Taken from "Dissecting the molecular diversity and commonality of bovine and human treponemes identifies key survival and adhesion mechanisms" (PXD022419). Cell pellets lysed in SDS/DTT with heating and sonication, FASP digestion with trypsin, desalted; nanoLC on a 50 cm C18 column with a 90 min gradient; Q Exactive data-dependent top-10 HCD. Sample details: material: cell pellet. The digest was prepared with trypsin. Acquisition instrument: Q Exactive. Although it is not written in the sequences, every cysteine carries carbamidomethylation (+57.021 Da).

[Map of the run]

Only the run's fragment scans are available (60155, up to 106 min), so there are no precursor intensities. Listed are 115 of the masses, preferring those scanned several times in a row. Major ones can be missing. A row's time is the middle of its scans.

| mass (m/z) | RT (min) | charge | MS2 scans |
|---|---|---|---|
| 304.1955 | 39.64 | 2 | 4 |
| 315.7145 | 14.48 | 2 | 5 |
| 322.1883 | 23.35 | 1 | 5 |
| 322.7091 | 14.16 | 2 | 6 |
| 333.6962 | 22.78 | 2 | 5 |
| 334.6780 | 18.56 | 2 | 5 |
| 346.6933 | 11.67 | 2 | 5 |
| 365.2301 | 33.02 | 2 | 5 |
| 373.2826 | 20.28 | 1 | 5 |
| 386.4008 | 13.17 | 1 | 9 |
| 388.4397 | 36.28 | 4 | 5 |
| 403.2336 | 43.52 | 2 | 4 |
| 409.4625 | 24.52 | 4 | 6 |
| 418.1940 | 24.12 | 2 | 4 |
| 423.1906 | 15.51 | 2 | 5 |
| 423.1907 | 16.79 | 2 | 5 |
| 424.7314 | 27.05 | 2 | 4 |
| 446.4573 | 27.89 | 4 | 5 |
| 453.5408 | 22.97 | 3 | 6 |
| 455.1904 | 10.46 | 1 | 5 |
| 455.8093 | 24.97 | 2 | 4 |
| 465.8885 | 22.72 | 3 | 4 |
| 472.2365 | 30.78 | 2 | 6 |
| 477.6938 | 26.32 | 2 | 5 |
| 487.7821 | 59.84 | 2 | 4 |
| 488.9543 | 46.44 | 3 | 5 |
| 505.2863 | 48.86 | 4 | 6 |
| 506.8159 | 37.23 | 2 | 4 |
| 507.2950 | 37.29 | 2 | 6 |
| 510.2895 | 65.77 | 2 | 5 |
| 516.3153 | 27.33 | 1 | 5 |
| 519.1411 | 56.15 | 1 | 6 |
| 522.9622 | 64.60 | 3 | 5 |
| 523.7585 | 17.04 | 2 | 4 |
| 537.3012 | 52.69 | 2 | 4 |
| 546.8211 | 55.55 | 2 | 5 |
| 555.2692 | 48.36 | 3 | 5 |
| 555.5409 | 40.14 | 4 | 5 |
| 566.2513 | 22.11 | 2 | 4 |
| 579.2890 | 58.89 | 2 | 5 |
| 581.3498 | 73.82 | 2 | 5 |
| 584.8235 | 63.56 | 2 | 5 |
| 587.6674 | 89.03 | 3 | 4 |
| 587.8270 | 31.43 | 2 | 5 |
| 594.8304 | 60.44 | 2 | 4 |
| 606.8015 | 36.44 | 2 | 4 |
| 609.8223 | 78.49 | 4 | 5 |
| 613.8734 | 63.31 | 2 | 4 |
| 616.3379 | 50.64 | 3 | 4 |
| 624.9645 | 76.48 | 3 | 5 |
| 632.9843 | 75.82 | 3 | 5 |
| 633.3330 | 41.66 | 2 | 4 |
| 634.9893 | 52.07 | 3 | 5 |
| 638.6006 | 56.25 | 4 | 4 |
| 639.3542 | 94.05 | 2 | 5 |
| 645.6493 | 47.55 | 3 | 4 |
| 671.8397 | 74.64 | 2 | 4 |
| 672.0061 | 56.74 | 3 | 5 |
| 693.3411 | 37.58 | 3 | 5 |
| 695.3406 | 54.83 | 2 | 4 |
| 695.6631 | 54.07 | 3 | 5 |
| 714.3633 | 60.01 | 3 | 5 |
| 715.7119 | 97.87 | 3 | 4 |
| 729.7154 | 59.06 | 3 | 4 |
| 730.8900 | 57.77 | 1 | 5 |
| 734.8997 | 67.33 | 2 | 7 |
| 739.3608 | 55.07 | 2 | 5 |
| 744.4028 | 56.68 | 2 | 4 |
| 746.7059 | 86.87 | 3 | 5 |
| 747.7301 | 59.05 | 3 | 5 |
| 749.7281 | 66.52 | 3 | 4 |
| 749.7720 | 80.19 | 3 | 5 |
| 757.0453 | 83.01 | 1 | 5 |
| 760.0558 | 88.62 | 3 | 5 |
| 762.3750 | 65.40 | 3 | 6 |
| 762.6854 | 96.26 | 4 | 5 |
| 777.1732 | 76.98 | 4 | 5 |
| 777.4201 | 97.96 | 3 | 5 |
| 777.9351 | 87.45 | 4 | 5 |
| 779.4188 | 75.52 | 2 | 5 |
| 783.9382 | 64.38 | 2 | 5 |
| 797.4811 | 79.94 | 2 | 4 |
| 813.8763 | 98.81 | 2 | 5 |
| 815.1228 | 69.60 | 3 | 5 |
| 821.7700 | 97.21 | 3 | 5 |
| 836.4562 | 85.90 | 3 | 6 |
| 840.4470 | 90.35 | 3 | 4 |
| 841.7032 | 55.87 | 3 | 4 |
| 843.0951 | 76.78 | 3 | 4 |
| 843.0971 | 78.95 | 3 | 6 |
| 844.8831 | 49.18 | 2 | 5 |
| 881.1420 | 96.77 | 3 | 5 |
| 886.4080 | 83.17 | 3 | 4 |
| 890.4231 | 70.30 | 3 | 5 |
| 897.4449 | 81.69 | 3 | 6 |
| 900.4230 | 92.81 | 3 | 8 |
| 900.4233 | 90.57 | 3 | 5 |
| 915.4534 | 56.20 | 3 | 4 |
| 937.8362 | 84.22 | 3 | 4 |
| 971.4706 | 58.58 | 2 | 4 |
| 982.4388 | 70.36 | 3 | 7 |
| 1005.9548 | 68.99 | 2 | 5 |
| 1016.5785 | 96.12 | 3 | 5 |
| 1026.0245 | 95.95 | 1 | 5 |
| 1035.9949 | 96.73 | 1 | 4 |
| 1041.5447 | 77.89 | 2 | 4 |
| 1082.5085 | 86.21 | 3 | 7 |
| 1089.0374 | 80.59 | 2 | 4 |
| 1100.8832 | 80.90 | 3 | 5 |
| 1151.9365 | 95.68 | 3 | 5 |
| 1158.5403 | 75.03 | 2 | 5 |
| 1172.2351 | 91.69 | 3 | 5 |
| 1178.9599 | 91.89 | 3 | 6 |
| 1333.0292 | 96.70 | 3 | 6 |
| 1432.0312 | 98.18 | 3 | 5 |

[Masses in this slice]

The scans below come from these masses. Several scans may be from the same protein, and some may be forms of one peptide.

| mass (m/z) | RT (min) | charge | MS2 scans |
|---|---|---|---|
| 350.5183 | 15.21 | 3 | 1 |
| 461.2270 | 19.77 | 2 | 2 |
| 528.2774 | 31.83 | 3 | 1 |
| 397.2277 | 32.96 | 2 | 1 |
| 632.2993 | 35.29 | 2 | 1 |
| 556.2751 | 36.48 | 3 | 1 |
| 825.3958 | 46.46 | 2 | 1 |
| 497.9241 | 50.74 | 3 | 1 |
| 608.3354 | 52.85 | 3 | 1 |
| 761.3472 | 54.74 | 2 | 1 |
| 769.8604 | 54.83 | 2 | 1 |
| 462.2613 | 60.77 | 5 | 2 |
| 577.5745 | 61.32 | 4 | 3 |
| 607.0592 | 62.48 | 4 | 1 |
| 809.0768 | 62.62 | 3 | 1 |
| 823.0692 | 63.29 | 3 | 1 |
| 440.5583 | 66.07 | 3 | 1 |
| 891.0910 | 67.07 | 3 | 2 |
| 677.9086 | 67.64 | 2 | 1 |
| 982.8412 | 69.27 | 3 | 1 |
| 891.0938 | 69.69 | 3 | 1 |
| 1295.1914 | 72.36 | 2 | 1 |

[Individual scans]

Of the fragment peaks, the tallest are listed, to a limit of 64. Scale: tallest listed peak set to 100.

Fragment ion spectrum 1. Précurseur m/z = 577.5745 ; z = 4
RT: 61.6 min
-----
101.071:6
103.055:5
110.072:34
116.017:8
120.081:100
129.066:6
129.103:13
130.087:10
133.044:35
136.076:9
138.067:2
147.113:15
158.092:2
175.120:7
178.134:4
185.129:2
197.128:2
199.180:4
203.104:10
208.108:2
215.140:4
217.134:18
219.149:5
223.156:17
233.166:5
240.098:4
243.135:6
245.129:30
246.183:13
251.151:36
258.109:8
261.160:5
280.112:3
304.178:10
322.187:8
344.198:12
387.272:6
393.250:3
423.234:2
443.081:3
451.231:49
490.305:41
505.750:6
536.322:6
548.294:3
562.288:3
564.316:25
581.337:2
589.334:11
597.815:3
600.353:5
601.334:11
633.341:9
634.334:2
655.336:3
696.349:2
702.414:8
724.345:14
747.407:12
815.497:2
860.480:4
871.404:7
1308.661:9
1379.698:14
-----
Fragment assignments:
175.12  y1
387.27  y3
589.33  y5
702.41  y6
815.50  y7
505.75  b10^2
562.29  b11^2
597.82  b12^2
1308.66  b13
1379.70  b14
158.09  y1-NH3
245.13  b5-H2O^2
101.07  Q immonium
110.07  H immonium
Best hit: IGAQHHTAHGLANALLISDVIR
Conf.: 0.90
Lower-ranked matches: nothing close
From: Aldehyde-alcohol dehydrogenase (adhE, A0A0B7H3C5, Treponema phagedenis)
Likely also present: HLAEICFLEQPFVK/3 at m/z 577.64, with y1 147.11, y2 246.18, b2 251.15, b3 322.19, y3 393.25, b4 451.23, y4 490.31, b5 564.32, b6 724.35, y6 747.41

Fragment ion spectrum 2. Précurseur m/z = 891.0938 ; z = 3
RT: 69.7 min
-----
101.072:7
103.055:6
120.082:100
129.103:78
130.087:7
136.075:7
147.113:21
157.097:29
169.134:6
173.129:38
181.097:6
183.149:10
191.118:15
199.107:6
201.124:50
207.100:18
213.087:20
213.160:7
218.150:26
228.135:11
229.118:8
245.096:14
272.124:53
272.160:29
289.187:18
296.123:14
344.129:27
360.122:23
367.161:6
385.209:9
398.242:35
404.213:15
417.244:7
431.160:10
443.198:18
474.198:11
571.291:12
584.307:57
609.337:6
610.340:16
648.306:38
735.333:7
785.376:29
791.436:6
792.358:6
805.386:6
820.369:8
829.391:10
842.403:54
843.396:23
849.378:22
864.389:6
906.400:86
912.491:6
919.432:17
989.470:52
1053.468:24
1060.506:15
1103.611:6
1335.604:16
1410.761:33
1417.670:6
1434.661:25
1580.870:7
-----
Fragment assignments:
147.11  y1
218.15  y2
289.19  y3
404.21  y4
648.31  y6
735.33  y7
792.36  y8
849.38  y9
906.40  y10
1053.47  y11
157.10  b2
272.12  b3
385.21  b4
864.39  b8
1335.60  b12
1434.66  b13
130.09  y1-NH3
201.12  y2-NH3
272.16  y3-NH3
584.31  y6-CH4SO
785.38  y9-CH4SO
842.40  y10-CH4SO
989.47  y11-CH4SO
1060.51  y12-CH4SO
1417.67  b13-NH3
129.10  a2
213.09  PD internal
213.16  VI internal
229.12  DL internal
245.10  PM[Oxidation] internal
344.13  PDM internal
360.12  PM[Oxidation]D internal
431.16  PM[Oxidation]DA internal
443.20  PDMV internal
474.20  DLMN internal
120.08  F immonium
Best hit: GVDLMNSFKPDMVIAFGGGSPM[Oxidation]DAAK
Conf.: 0.99
Lower-ranked matches: nothing close
From: Aldehyde-alcohol dehydrogenase (adhE, A0A0B7H3C5, Treponema phagedenis)

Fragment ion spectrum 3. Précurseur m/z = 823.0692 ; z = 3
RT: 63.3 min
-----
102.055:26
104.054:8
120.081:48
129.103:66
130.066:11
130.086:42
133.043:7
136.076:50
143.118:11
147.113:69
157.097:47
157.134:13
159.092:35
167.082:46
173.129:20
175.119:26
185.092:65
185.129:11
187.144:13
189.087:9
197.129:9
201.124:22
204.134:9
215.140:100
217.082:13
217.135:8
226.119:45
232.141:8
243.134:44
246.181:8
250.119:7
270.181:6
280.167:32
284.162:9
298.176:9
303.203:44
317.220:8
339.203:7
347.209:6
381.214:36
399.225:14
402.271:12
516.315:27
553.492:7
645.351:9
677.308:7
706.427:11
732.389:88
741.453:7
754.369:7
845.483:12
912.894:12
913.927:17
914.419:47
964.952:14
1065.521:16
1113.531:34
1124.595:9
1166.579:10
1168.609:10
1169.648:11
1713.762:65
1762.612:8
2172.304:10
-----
Fragment assignments: nothing assigned
Best hit: none found

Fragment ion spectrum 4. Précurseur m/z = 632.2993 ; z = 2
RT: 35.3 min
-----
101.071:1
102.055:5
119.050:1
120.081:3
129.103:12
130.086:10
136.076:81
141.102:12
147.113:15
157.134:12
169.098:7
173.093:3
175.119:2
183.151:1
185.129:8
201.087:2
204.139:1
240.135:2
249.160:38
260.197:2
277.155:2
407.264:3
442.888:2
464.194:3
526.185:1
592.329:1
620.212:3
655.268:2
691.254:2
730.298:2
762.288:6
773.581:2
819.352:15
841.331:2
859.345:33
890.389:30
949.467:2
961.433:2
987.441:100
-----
Fragment assignments:
147.11  y1
819.35  y7
890.39  y8
987.44  y9
277.16  b2
129.10  y1-H2O
130.09  y1-NH3
730.30  y6-H2O
249.16  a2
141.10  PA-CO internal
169.10  PA internal
240.14  PAA internal
655.27  PAAYTE[Cation:Na] internal
102.06  E immonium
136.08  Y immonium
Best hit: YLPAAYTEGEK + a sodium ion in place of a proton (+21.982 Da) (site open)
Conf.: 0.40
Lower-ranked matches: something else (prob. 0.60)
From: Aldehyde-alcohol dehydrogenase (adhE, A0A0B7H3C5, Treponema phagedenis), if the peptide is right

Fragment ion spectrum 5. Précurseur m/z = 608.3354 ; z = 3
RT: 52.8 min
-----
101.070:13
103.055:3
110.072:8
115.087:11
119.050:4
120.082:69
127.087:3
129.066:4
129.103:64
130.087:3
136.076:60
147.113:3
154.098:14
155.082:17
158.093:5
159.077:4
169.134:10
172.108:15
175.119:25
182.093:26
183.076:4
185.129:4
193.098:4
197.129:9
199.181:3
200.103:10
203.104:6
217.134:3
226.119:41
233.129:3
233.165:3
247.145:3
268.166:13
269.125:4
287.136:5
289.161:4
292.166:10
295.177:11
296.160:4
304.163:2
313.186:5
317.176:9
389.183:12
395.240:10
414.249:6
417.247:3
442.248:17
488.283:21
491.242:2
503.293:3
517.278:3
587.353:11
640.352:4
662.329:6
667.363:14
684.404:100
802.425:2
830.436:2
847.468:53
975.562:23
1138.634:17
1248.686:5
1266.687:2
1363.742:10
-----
Fragment assignments:
175.12  y1
304.16  y2
417.25  y3
488.28  y4
587.35  y5
684.40  y6
847.47  y7
975.56  y8
1138.63  y9
1266.69  y10
1363.74  y11
200.10  b2
313.19  b3
158.09  y1-NH3
287.14  y2-NH3
830.44  y7-NH3
1248.69  y10-H2O
182.09  b2-H2O
183.08  b2-NH3
295.18  b3-H2O
296.16  b3-NH3
442.25  b4-H2O
667.36  b6-H2O
101.07  a1
172.11  a2
169.13  PV-CO internal
185.13  AI internal
197.13  PV internal
226.12  PQ internal
268.17  PVA internal
292.17  YK internal
389.18  PQY internal
517.28  PQYK internal
120.08  F immonium
136.08  Y immonium
Best hit: QAIFPQYKYPVALER
Conf.: 0.99
Lower-ranked matches: nothing close
From: Aldehyde-alcohol dehydrogenase (adhE, A0A0B7H3C5, Treponema phagedenis)

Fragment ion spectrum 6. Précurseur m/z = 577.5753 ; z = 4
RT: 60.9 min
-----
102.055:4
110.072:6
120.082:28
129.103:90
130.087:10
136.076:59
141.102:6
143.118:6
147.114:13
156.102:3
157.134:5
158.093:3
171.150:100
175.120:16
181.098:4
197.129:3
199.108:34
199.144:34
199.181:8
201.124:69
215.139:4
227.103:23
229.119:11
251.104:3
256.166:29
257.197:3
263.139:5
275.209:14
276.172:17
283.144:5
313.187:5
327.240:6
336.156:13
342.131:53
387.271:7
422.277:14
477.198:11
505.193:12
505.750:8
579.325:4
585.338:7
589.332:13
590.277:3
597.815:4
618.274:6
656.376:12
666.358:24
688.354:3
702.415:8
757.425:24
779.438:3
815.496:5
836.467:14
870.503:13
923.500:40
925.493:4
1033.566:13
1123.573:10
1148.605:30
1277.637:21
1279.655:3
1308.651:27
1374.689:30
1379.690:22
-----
The same precursor as scan 1. The peaks in common include scan 1's b12^2, b13, b14, y1, y3, y5, y6 and y7.
Fragment assignments:
175.12  y1
387.27  y3
589.33  y5
702.42  y6
815.50  y7
1033.57  y19^2
505.75  b10^2
1123.57  b11
597.82  b12^2
1308.65  b13
1379.69  b14
158.09  y1-NH3
143.12  a2
110.07  H immonium
Best hit: IGAQHHTAHGLANALLISDVIR
Conf.: 0.90
Lower-ranked matches: nothing close
From: Aldehyde-alcohol dehydrogenase (adhE, A0A0B7H3C5, Treponema phagedenis)
Likely also present: VVGVPEDYLTAYFKK/3 at m/z 576.98, with y1 147.11, b2 199.14, b3 256.17, y2 275.21, y3 422.28, y4 585.34, y5 656.38, y6 757.43, y7 870.50, y9 1148.61, y10 1277.64, y11 1374.69

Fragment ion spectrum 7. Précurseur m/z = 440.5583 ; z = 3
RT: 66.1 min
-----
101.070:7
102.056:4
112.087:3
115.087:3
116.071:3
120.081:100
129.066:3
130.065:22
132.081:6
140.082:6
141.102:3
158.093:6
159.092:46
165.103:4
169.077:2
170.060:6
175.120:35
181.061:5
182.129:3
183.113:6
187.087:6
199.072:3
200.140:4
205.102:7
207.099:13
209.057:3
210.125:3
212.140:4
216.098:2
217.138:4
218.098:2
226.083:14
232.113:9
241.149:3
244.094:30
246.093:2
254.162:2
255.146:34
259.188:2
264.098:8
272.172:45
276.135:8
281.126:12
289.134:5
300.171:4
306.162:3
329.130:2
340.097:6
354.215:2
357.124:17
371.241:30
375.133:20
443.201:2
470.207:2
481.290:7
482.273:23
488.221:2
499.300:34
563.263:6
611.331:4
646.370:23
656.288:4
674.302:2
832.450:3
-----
Fragment assignments:
175.12  y1
272.17  y2
371.24  y3
499.30  y4
646.37  y5
832.45  y6
244.09  b2
375.13  b3
488.22  b4
674.30  b5
158.09  y1-NH3
254.16  y2-H2O
255.15  y2-NH3
354.22  y3-NH3
481.29  y4-H2O
482.27  y4-NH3
226.08  b2-H2O
357.12  b3-H2O
470.21  b4-H2O
656.29  b5-H2O
102.06  a1
216.10  a2
218.10  NM-CO internal
246.09  NM internal
276.14  FQ internal
300.17  LW internal
112.09  R-NH3 immonium
120.08  F immonium
159.09  W immonium
Best hit: ENMLWFQVPR
Conf.: 0.99
Lower-ranked matches: nothing close
From: Aldehyde-alcohol dehydrogenase (adhE, A0A0B7H3C5, Treponema phagedenis)

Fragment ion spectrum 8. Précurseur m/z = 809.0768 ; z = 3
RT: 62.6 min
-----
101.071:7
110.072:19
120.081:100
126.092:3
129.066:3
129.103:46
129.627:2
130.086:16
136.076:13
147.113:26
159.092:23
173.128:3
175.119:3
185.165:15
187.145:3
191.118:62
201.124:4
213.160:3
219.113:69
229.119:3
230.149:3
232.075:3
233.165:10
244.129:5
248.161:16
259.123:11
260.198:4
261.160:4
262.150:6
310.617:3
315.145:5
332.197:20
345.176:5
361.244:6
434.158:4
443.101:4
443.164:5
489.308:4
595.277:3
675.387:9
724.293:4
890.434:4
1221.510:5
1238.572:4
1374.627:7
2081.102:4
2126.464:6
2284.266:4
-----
Fragment assignments:
147.11  y1
248.16  y2
361.24  y3
489.31  y4
675.39  y5
1374.63  y11
219.11  b2
332.20  b3
129.10  y1-H2O
130.09  y1-NH3
230.15  y2-H2O
191.12  a2
173.13  VT-CO internal
185.17  IV-CO internal
201.12  VT internal
213.16  IV internal
233.17  FI-CO internal
244.13  DK internal
261.16  FI internal
315.15  WQ internal
345.18  TDK internal
101.07  Q immonium
110.07  H immonium
120.08  F immonium
136.08  Y immonium
159.09  W immonium
Best hit: AFIVTDKYLHDCGMVWQLTK
Conf.: 0.90
Lower-ranked matches: nothing close
From: Aldehyde-alcohol dehydrogenase (adhE, A0A0B7H3C5, Treponema phagedenis)

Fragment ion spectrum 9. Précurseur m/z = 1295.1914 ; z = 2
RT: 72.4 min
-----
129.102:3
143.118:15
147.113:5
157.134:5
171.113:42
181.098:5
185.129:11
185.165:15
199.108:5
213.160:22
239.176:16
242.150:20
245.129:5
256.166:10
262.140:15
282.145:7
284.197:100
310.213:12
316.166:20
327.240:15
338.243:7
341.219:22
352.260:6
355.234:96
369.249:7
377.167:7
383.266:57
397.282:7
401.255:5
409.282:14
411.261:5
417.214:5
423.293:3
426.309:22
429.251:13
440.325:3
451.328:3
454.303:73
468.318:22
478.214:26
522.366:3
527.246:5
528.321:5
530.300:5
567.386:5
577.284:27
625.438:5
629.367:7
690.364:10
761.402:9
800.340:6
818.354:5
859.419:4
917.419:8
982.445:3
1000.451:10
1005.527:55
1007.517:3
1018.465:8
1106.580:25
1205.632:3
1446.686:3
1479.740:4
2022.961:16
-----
Fragment assignments:
147.11  y1
262.14  y2
377.17  y3
478.21  y4
577.28  y5
690.36  y6
761.40  y7
1005.53  y9
1106.58  y10
1205.63  y11
171.11  b2
284.20  b3
383.27  b4
454.30  b5
567.39  b6
129.10  y1-H2O
143.12  a2
426.31  a5
157.13  AI-CO internal
181.10  PT-H2O internal
185.13  AI internal
185.17  VL-CO internal
199.11  PT internal
213.16  VL internal
245.13  PF internal
316.17  PFA internal
397.28  LVAI internal
417.21  TPFA internal
429.25  PFAI internal
528.32  PFAIV internal
629.37  PFAIVT internal
Best hit: AVLVAIPTTSGTGSEVTPFAIVTDDK
Conf.: 0.99
Lower-ranked matches: nothing close
From: Aldehyde-alcohol dehydrogenase (adhE, A0A0B7H3C5, Treponema phagedenis)

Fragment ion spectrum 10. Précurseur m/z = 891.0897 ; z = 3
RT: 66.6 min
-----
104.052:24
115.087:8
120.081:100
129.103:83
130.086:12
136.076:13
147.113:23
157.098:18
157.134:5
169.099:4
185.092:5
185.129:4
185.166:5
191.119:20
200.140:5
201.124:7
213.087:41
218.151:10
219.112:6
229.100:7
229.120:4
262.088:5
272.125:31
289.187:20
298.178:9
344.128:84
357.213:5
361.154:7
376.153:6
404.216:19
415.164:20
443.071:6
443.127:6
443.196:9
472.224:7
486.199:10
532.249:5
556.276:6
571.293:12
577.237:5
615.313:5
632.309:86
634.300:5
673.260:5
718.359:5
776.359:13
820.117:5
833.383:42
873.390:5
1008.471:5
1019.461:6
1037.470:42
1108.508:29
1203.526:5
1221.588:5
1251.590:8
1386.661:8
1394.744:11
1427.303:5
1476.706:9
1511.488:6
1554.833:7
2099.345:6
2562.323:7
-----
Same precursor as scan 2, but 3 min earlier. A modification may sit on another residue here, which would move the fragments between the two sites. Recurring here: scan 2's b2, b3, y1, y2, y3 and y4.
Fragment assignments:
147.11  y1
218.15  y2
289.19  y3
404.22  y4
632.31  y6
776.36  y8
833.38  y9
1037.47  y11
1108.51  y12
1221.59  y13
157.10  b2
272.13  b3
532.25  b5
1008.47  b9
130.09  y1-NH3
200.14  y2-H2O
201.12  y2-NH3
873.39  y10-NH3
1019.46  y11-H2O
1203.53  b11-NH3
129.10  a2
157.13  IA-CO internal
185.09  SP internal
185.13  IA internal
191.12  AF-CO internal
213.09  PD internal
219.11  AF internal
229.10  PM internal
229.12  DL internal
262.09  M[Oxidation]N internal
344.13  PDM internal
376.15  DLM[Oxidation] internal
415.16  PMDA internal
443.20  PDMV internal
472.22  KPDM internal
486.20  PMDAA internal
104.05  M immonium
120.08  F immonium
Best hit: GVDLM[Oxidation]NSFKPDMVIAFGGGSPMDAAK
Conf.: 0.95
Lower-ranked matches: nothing close
From: Aldehyde-alcohol dehydrogenase (adhE, A0A0B7H3C5, Treponema phagedenis)

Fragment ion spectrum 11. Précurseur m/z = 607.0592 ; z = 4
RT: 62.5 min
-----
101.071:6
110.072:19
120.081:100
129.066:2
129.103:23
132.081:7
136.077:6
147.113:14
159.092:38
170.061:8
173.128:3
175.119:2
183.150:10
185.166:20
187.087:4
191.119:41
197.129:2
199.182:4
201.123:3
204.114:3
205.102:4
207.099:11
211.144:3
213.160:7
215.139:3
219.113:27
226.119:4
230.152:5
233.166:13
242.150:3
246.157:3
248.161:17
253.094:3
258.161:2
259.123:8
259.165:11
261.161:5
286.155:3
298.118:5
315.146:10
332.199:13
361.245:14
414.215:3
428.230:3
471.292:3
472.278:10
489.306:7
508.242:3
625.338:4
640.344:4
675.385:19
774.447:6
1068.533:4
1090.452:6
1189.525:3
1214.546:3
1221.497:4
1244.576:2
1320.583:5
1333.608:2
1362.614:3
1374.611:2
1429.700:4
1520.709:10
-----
The same neutral mass as scan 8, at another charge and at about the same time. The peaks in common include that scan's b2, b3, y1, y2, y3, y4, y5 and y11.
Fragment assignments:
147.11  y1
248.16  y2
361.25  y3
489.31  y4
675.39  y5
774.45  y6
1374.61  y11
219.11  b2
332.20  b3
1520.71  b13
129.10  y1-H2O
230.15  y2-H2O
471.29  y4-H2O
472.28  y4-NH3
191.12  a2
173.13  VT-CO internal
185.17  IV-CO internal
197.13  LT-H2O internal
201.12  VT internal
213.16  IV internal
215.14  LT internal
233.17  FI-CO internal
242.15  QL internal
253.09  HD internal
258.16  VW-CO internal
261.16  FI internal
286.16  VW internal
315.15  WQ internal
414.22  YLH internal
428.23  WQL internal
508.24  TDKY internal
101.07  Q immonium
110.07  H immonium
120.08  F immonium
136.08  Y immonium
159.09  W immonium
Best hit: AFIVTDKYLHDCGMVWQLTK
Conf.: 0.99
Lower-ranked matches: nothing close
From: Aldehyde-alcohol dehydrogenase (adhE, A0A0B7H3C5, Treponema phagedenis)

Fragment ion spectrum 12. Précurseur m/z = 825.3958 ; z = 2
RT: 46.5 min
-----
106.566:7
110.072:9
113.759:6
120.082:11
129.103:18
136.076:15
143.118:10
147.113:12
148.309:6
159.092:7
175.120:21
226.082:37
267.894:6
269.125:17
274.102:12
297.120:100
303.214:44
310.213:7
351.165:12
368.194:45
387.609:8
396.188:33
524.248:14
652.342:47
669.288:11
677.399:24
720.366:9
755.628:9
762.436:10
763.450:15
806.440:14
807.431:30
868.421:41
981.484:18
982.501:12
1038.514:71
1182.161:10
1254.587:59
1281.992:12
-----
Fragment assignments:
147.11  y1
303.21  y2
652.34  y5
868.42  y7
981.48  y8
1038.51  y9
1254.59  y11
226.08  b2
297.12  b3
396.19  b4
669.29  b7
129.10  y1-H2O
269.13  a3
368.19  a4
274.10  SEG internal
136.08  Y immonium
Best hit: [Gln->pyro-Glu]-QNAVSEGLTDYADRK
Conf.: 0.99
Lower-ranked matches: nothing close
From: Aldehyde-alcohol dehydrogenase (adhE, A0A0B7H3C5, Treponema phagedenis)

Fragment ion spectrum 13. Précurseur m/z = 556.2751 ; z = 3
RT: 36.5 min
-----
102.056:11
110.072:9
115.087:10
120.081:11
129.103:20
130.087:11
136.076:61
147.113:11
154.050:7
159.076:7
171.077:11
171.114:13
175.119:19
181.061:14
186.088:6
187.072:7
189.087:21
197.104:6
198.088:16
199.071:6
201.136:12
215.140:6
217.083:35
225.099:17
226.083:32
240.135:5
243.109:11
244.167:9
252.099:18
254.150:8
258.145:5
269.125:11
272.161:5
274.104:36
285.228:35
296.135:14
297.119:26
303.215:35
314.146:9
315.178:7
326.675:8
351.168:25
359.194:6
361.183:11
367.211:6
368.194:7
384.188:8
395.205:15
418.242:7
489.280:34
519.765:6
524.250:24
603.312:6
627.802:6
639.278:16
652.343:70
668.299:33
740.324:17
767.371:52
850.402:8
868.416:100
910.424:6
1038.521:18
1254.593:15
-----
Relative to scan 12, this peptide measures about 17.03 Da heavier. Recurring here: that scan's y1, y2, y5, y7, y9 and y11. Moved by the same mass: scan 12's b2 to 243.11, b3 to 314.15.
Fragment assignments:
147.11  y1
303.22  y2
418.24  y3
489.28  y4
652.34  y5
326.68  y5^2
767.37  y6
384.19  y6^2
868.42  y7
1038.52  y9
519.77  y9^2
1254.59  y11
627.80  y11^2
243.11  b2
314.15  b3
129.10  y1-H2O
130.09  y1-NH3
850.40  y7-H2O
225.10  b2-H2O
226.08  b2-NH3
296.14  b3-H2O
297.12  b3-NH3
395.21  b4-H2O
668.30  b7-H2O
159.08  EG-CO internal
171.11  AV internal
186.09  NA internal
187.07  EG internal
189.09  SE-CO internal
199.07  SE-H2O internal
215.14  LT internal
217.08  SE internal
240.14  AVS-H2O internal
254.15  GLT-H2O internal
258.15  AVS internal
272.16  GLT internal
274.10  SEG internal
102.06  E immonium
136.08  Y immonium
Best hit: QNAVSEGLTDYADRK
Conf.: 0.99
Lower-ranked matches: nothing close
From: Aldehyde-alcohol dehydrogenase (adhE, A0A0B7H3C5, Treponema phagedenis)

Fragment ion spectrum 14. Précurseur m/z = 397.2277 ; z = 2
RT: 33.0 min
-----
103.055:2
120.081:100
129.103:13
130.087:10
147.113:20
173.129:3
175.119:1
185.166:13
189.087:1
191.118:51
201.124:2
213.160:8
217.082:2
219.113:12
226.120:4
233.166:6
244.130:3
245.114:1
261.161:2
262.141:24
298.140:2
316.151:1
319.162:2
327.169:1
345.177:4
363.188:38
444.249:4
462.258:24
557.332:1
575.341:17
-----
Fragment assignments:
147.11  y1
262.14  y2
363.19  y3
462.26  y4
575.34  y5
219.11  b2
129.10  y1-H2O
130.09  y1-NH3
244.13  y2-H2O
245.11  y2-NH3
345.18  y3-H2O
444.25  y4-H2O
557.33  y5-H2O
191.12  a2
173.13  VT-CO internal
185.17  IV-CO internal
189.09  TD-CO internal
201.12  VT internal
213.16  IV internal
217.08  TD internal
233.17  FI-CO internal
261.16  FI internal
298.14  VTD-H2O internal
316.15  VTD internal
120.08  F immonium
Best hit: AFIVTDK
Conf.: 0.99
Lower-ranked matches: nothing close
From: Aldehyde-alcohol dehydrogenase (adhE, A0A0B7H3C5, Treponema phagedenis)

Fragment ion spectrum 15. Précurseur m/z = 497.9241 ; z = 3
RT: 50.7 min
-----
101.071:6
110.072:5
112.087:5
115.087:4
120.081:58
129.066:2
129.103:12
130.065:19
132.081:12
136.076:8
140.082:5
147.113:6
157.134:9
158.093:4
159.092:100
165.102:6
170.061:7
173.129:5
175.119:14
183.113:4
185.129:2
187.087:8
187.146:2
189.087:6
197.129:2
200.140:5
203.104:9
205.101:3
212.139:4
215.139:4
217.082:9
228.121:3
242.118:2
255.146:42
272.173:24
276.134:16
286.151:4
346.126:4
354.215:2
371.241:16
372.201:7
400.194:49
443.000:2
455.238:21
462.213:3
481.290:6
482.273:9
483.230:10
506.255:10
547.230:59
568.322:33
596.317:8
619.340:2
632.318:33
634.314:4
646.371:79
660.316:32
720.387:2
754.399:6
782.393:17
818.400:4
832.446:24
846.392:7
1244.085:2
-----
Against scan 7, this peptide measures about 172.10 Da heavier. The peaks in common include scan 7's y1, y2, y3, y5 and y6. Shifted by that mass: that scan's b3 to 547.23 (b4 here), b4 to 660.32 (b5 here), b5 to 846.39 (b6 here).
Fragment assignments:
175.12  y1
272.17  y2
371.24  y3
646.37  y5
832.45  y6
286.15  b2
400.19  b3
547.23  b4
660.32  b5
846.39  b6
158.09  y1-NH3
255.15  y2-NH3
354.22  y3-NH3
481.29  y4-H2O
482.27  y4-NH3
483.23  b4-CH4SO
596.32  b5-CH4SO
782.39  b6-CH4SO
372.20  a3
632.32  a5
818.40  a6
197.13  VP internal
276.13  FQ internal
462.21  WFQ internal
101.07  Q immonium
112.09  R-NH3 immonium
120.08  F immonium
159.09  W immonium
Best hit: RENM[Oxidation]LWFQVPR
Conf.: 0.99
Lower-ranked matches: nothing close
From: Aldehyde-alcohol dehydrogenase (adhE, A0A0B7H3C5, Treponema phagedenis)

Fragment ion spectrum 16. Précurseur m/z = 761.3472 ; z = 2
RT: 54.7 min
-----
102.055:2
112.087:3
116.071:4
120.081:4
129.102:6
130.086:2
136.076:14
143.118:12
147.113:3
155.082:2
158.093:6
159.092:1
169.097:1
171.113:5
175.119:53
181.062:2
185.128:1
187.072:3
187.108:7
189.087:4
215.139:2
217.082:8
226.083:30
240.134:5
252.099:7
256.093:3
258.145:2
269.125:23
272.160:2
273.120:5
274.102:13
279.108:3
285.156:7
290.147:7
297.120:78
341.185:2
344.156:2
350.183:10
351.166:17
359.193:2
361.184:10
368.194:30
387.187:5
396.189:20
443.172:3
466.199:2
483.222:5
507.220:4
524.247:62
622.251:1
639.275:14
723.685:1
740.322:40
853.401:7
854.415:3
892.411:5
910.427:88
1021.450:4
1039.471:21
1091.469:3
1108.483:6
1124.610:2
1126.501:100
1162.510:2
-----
Against scan 12, this peptide measures about 128.10 Da lighter. The peaks in common include scan 12's b2, b3 and b4. Shifted by that mass: scan 12's y2 to 175.12 (y1 here), y5 to 524.25 (y4 here), y7 to 740.32 (y6 here), y8 to 853.40 (y7 here), y9 to 910.43 (y8 here).
Fragment assignments:
175.12  y1
290.15  y2
361.18  y3
524.25  y4
639.28  y5
740.32  y6
853.40  y7
910.43  y8
1039.47  y9
1126.50  y10
226.08  b2
297.12  b3
396.19  b4
483.22  b5
158.09  y1-NH3
273.12  y2-NH3
344.16  y3-NH3
507.22  y4-NH3
622.25  y5-NH3
892.41  y8-H2O
1108.48  y10-H2O
279.11  b3-H2O
466.20  b5-NH3
269.13  a3
368.19  a4
143.12  AV-CO internal
169.10  VS-H2O internal
171.11  AV internal
187.07  EG internal
187.11  VS internal
189.09  SE-CO internal
215.14  LT internal
217.08  SE internal
240.13  AVS-H2O internal
256.09  SEG-H2O internal
258.15  AVS internal
272.16  GLT internal
274.10  SEG internal
285.16  NAV internal
387.19  AVSE internal
102.06  E immonium
112.09  R-NH3 immonium
136.08  Y immonium
Best hit: [Gln->pyro-Glu]-QNAVSEGLTDYADR
Conf.: 0.99
Lower-ranked matches: nothing close
From: Aldehyde-alcohol dehydrogenase (adhE, A0A0B7H3C5, Treponema phagedenis)

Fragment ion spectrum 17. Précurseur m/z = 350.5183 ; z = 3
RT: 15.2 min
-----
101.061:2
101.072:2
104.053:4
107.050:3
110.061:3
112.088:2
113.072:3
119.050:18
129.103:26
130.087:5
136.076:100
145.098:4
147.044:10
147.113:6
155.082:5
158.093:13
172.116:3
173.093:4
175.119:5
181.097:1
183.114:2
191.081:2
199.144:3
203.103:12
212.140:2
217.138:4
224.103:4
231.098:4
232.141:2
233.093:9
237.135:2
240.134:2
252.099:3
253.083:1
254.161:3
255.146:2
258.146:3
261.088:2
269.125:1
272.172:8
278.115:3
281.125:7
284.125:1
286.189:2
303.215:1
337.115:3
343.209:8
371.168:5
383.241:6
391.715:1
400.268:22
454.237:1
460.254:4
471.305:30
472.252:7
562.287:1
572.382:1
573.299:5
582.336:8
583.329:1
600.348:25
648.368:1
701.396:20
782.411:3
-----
Fragment assignments:
147.11  y1
303.22  y2
400.27  y3
471.31  y4
600.35  y5
701.40  y6
278.12  b2
129.10  y1-H2O
130.09  y1-NH3
286.19  y2-NH3
383.24  y3-NH3
582.34  y5-H2O
261.09  b2-NH3
145.10  AT-CO internal
155.08  AT-H2O internal
173.09  AT internal
203.10  TE-CO internal
231.10  TE internal
254.16  PR internal
112.09  R-NH3 immonium
136.08  Y immonium
Best hit: YNATEAPRK
Conf.: 0.99
Lower-ranked matches: nothing close
From: Aldehyde-alcohol dehydrogenase (adhE, A0A0B7H3C5, Treponema phagedenis)

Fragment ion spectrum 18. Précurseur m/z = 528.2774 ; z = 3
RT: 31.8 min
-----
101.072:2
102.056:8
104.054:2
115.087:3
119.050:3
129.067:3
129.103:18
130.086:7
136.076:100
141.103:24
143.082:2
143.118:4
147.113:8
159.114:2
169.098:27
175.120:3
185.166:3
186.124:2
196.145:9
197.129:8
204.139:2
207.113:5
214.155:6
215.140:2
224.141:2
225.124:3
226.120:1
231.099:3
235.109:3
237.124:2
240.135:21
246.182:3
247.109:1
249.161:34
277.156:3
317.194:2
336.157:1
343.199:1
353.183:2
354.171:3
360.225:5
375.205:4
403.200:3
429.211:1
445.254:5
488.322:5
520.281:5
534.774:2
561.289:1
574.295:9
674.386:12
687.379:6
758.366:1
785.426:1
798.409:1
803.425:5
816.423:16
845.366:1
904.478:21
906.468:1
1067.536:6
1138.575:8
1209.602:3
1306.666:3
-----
Fragment assignments:
147.11  y1
246.18  y2
360.23  y3
488.32  y4
674.39  y6
803.43  y7
904.48  y8
1067.54  y9
1138.58  y10
1209.60  y11
1306.67  y12
277.16  b2
129.10  y1-H2O
130.09  y1-NH3
343.20  y3-NH3
785.43  y7-H2O
249.16  a2
115.09  AA-CO internal
141.10  PA-CO internal
143.08  AA internal
169.10  PA internal
207.11  AY-CO internal
231.10  TE internal
235.11  AY internal
240.14  PAA internal
336.16  AYT internal
403.20  PAAY internal
429.21  GEKN internal
102.06  E immonium
136.08  Y immonium
Best hit: YLPAAYTEGEKNVK
Conf.: 0.99
Lower-ranked matches: nothing close
From: Aldehyde-alcohol dehydrogenase (adhE, A0A0B7H3C5, Treponema phagedenis)

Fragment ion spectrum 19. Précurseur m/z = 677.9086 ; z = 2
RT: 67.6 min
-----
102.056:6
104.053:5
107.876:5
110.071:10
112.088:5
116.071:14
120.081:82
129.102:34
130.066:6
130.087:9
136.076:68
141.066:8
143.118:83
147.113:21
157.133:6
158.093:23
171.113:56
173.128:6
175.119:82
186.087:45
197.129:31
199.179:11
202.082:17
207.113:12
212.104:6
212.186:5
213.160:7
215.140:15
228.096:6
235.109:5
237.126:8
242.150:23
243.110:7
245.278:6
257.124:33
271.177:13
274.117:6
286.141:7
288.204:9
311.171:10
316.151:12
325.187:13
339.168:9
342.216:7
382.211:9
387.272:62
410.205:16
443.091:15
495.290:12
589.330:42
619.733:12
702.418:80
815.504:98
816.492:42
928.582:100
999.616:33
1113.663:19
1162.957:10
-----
Against scan 1, this peptide measures about 952.47 Da lighter. The peaks in common include that scan's y1, y3, y5, y6 and y7.
Fragment assignments:
175.12  y1
288.20  y2
387.27  y3
589.33  y5
702.42  y6
815.50  y7
928.58  y8
999.62  y9
1113.66  y10
171.11  b2
242.15  b3
158.09  y1-NH3
271.18  y2-NH3
339.17  b4-NH3
410.21  b5-NH3
143.12  a2
186.09  AN internal
213.16  VI internal
257.12  ANA internal
316.15  ISD internal
112.09  R-NH3 immonium
Best hit: GLANALLISDVIR
Conf.: 0.99
Lower-ranked matches: nothing close
From: Aldehyde-alcohol dehydrogenase (adhE, A0A0B7H3C5, Treponema phagedenis)

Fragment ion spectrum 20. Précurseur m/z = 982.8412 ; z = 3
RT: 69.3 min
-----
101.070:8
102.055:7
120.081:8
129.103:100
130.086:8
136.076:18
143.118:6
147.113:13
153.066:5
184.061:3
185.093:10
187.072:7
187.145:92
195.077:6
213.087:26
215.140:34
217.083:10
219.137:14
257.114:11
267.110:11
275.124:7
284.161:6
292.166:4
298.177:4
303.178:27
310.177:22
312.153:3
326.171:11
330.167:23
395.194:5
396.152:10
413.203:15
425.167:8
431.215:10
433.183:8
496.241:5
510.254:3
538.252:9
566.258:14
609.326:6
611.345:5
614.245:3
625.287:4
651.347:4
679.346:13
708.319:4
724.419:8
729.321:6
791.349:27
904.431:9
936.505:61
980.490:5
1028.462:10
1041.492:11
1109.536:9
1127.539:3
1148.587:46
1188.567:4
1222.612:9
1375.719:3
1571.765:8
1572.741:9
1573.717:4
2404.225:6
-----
Fragment assignments:
147.11  y1
310.18  y2
611.35  y5
724.42  y6
936.51  y8
1148.59  y10
215.14  b2
330.17  b3
431.22  b4
1571.77  b14
129.10  y1-H2O
130.09  y1-NH3
292.17  y2-H2O
312.15  b3-H2O
413.20  b4-H2O
187.15  a2
185.09  PD-CO internal
213.09  PD internal
217.08  DT internal
267.11  EH internal
326.17  PDL internal
396.15  EHE internal
425.17  PDPD internal
538.25  PDPDL internal
625.29  PDPDLS internal
102.06  E immonium
120.08  F immonium
136.08  Y immonium
Best hit: TLDTLGIEHEIFSDVKPDPDLSTIYK
Conf.: 0.99
Lower-ranked matches: nothing close
From: Aldehyde-alcohol dehydrogenase (adhE, A0A0B7H3C5, Treponema phagedenis)

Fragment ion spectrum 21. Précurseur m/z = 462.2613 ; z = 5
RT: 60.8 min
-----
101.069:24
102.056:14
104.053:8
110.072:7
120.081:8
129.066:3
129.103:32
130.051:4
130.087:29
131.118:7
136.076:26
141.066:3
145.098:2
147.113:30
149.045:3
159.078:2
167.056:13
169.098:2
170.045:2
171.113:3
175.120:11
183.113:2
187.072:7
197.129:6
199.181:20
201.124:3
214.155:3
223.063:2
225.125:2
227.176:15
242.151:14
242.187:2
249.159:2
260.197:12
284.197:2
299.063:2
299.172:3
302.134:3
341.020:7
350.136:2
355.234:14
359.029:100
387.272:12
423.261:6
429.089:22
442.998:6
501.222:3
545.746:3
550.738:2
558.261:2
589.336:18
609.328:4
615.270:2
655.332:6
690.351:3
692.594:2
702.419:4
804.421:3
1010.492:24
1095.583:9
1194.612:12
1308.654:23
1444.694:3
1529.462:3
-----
Same neutral mass as scan 1, in a different charge state. Shared peaks include that scan's b13, y1, y3, y5 and y6.
Fragment assignments:
175.12  y1
387.27  y3
589.34  y5
702.42  y6
171.11  b2
242.15  b3
1010.49  b10
1194.61  b12
1308.65  b13
690.35  b14^2
214.16  a3
299.17  LAN internal
302.13  SDV internal
110.07  H immonium
Best hit: IGAQHHTAHGLANALLISDVIR
Conf.: 0.90
Lower-ranked matches: nothing close
From: Aldehyde-alcohol dehydrogenase (adhE, A0A0B7H3C5, Treponema phagedenis)

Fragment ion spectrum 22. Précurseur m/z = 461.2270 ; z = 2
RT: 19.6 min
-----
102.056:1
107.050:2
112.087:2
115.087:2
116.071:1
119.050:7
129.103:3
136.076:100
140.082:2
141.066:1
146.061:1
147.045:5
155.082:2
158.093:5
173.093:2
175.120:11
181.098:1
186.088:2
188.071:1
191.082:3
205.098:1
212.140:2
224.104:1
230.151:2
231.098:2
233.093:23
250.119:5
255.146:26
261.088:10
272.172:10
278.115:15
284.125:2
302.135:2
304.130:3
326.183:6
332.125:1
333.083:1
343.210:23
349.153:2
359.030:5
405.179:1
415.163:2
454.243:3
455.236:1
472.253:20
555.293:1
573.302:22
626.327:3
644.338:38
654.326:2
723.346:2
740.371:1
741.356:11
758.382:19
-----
Against scan 17, this peptide measures about 128.09 Da lighter. Shared peaks include that scan's b2. Moved by the same mass: scan 17's y2 to 175.12 (y1 here), y3 to 272.17 (y2 here), y4 to 343.21 (y3 here), y5 to 472.25 (y4 here), y6 to 573.30 (y5 here).
Fragment assignments:
175.12  y1
272.17  y2
343.21  y3
472.25  y4
573.30  y5
644.34  y6
758.38  y7
278.12  b2
349.15  b3
158.09  y1-NH3
255.15  y2-NH3
326.18  y3-NH3
454.24  y4-H2O
555.29  y5-H2O
626.33  y6-H2O
740.37  y7-H2O
741.36  y7-NH3
261.09  b2-NH3
332.13  b3-NH3
250.12  a2
155.08  AT-H2O internal
173.09  AT internal
186.09  NA internal
231.10  TE internal
284.13  ATE-H2O internal
302.14  ATE internal
102.06  E immonium
112.09  R-NH3 immonium
136.08  Y immonium
Best hit: YNATEAPR
Conf.: 0.99
Lower-ranked matches: nothing close
From: Aldehyde-alcohol dehydrogenase (adhE, A0A0B7H3C5, Treponema phagedenis)

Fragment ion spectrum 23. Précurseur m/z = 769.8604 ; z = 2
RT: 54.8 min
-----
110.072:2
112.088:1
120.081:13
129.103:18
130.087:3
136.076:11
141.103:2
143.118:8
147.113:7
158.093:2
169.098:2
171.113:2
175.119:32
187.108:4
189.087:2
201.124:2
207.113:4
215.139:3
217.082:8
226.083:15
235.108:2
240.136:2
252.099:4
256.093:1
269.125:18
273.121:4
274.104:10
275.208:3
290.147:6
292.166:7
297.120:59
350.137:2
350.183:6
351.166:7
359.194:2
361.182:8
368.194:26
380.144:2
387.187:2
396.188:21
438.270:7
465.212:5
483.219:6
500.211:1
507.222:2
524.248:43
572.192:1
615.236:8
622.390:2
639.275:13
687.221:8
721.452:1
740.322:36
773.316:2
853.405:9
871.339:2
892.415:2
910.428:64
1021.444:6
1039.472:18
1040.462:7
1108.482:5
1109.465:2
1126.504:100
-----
Against scan 16, the neutral mass is about 17.03 Da heavier. Recurring here: that scan's y3, y4, y5, y6, y7, y8, y9 and y10.
Fragment assignments:
175.12  y1
290.15  y2
361.18  y3
524.25  y4
639.28  y5
740.32  y6
853.41  y7
910.43  y8
1039.47  y9
1126.50  y10
158.09  y1-NH3
273.12  y2-NH3
507.22  y4-NH3
892.42  y8-H2O
226.08  b2-NH3
297.12  b3-NH3
396.19  b4-NH3
483.22  b5-NH3
143.12  AV-CO internal
169.10  VS-H2O internal
171.11  AV internal
187.11  VS internal
189.09  SE-CO internal
207.11  YA-CO internal
215.14  LT internal
217.08  SE internal
235.11  YA internal
256.09  SEG-H2O internal
274.10  SEG internal
350.14  DYA internal
380.14  TDY internal
387.19  AVSE internal
112.09  R-NH3 immonium
136.08  Y immonium
Best hit: QNAVSEGLTDYADR
Conf.: 0.99
Lower-ranked matches: nothing close
From: Aldehyde-alcohol dehydrogenase (adhE, A0A0B7H3C5, Treponema phagedenis)

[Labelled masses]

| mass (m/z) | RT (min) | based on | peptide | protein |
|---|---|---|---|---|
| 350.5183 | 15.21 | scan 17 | YNATEAPRK | adhE |
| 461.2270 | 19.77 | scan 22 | YNATEAPR | adhE |
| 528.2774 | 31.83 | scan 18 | YLPAAYTEGEKNVK | adhE |
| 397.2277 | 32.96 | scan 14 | AFIVTDK | adhE |
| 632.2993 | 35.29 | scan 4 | YLPAAYTEGEK with a sodium ion in place of a proton (+21.982 Da); the site is not settled (only a guess) | adhE, if the peptide is right |
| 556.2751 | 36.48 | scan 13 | QNAVSEGLTDYADRK | adhE |
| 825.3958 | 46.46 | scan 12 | [Gln->pyro-Glu]-QNAVSEGLTDYADRK | adhE |
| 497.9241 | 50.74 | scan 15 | RENM[Oxidation]LWFQVPR | adhE |
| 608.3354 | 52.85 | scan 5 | QAIFPQYKYPVALER | adhE |
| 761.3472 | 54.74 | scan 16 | [Gln->pyro-Glu]-QNAVSEGLTDYADR | adhE |
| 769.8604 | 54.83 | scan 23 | QNAVSEGLTDYADR | adhE |
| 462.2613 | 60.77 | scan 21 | IGAQHHTAHGLANALLISDVIR | adhE |
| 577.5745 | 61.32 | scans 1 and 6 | IGAQHHTAHGLANALLISDVIR | adhE |
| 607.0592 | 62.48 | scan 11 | AFIVTDKYLHDCGMVWQLTK | adhE |
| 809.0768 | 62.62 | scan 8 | AFIVTDKYLHDCGMVWQLTK | adhE |
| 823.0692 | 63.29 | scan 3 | no label | - |
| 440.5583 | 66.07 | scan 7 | ENMLWFQVPR | adhE |
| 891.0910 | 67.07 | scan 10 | GVDLM[Oxidation]NSFKPDMVIAFGGGSPMDAAK | adhE |
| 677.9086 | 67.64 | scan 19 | GLANALLISDVIR | adhE |
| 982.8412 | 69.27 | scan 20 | TLDTLGIEHEIFSDVKPDPDLSTIYK | adhE |
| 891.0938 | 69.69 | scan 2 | GVDLMNSFKPDMVIAFGGGSPM[Oxidation]DAAK | adhE |
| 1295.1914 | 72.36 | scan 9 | AVLVAIPTTSGTGSEVTPFAIVTDDK | adhE |

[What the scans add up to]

- Scans 1, 2, 5, 6, 7, 8, 9, 10, 11, 12, 13, 14, 15, 16, 17, 18, 19, 20, 21, 22 and 23: 15 peptides of Aldehyde-alcohol dehydrogenase (adhE, A0A0B7H3C5, Treponema phagedenis). These scans cover residues 447-457, 463-477, 479-550, 587-612, 682-695 and 726-771 of its 884 residues. Scan 4 may belong here too.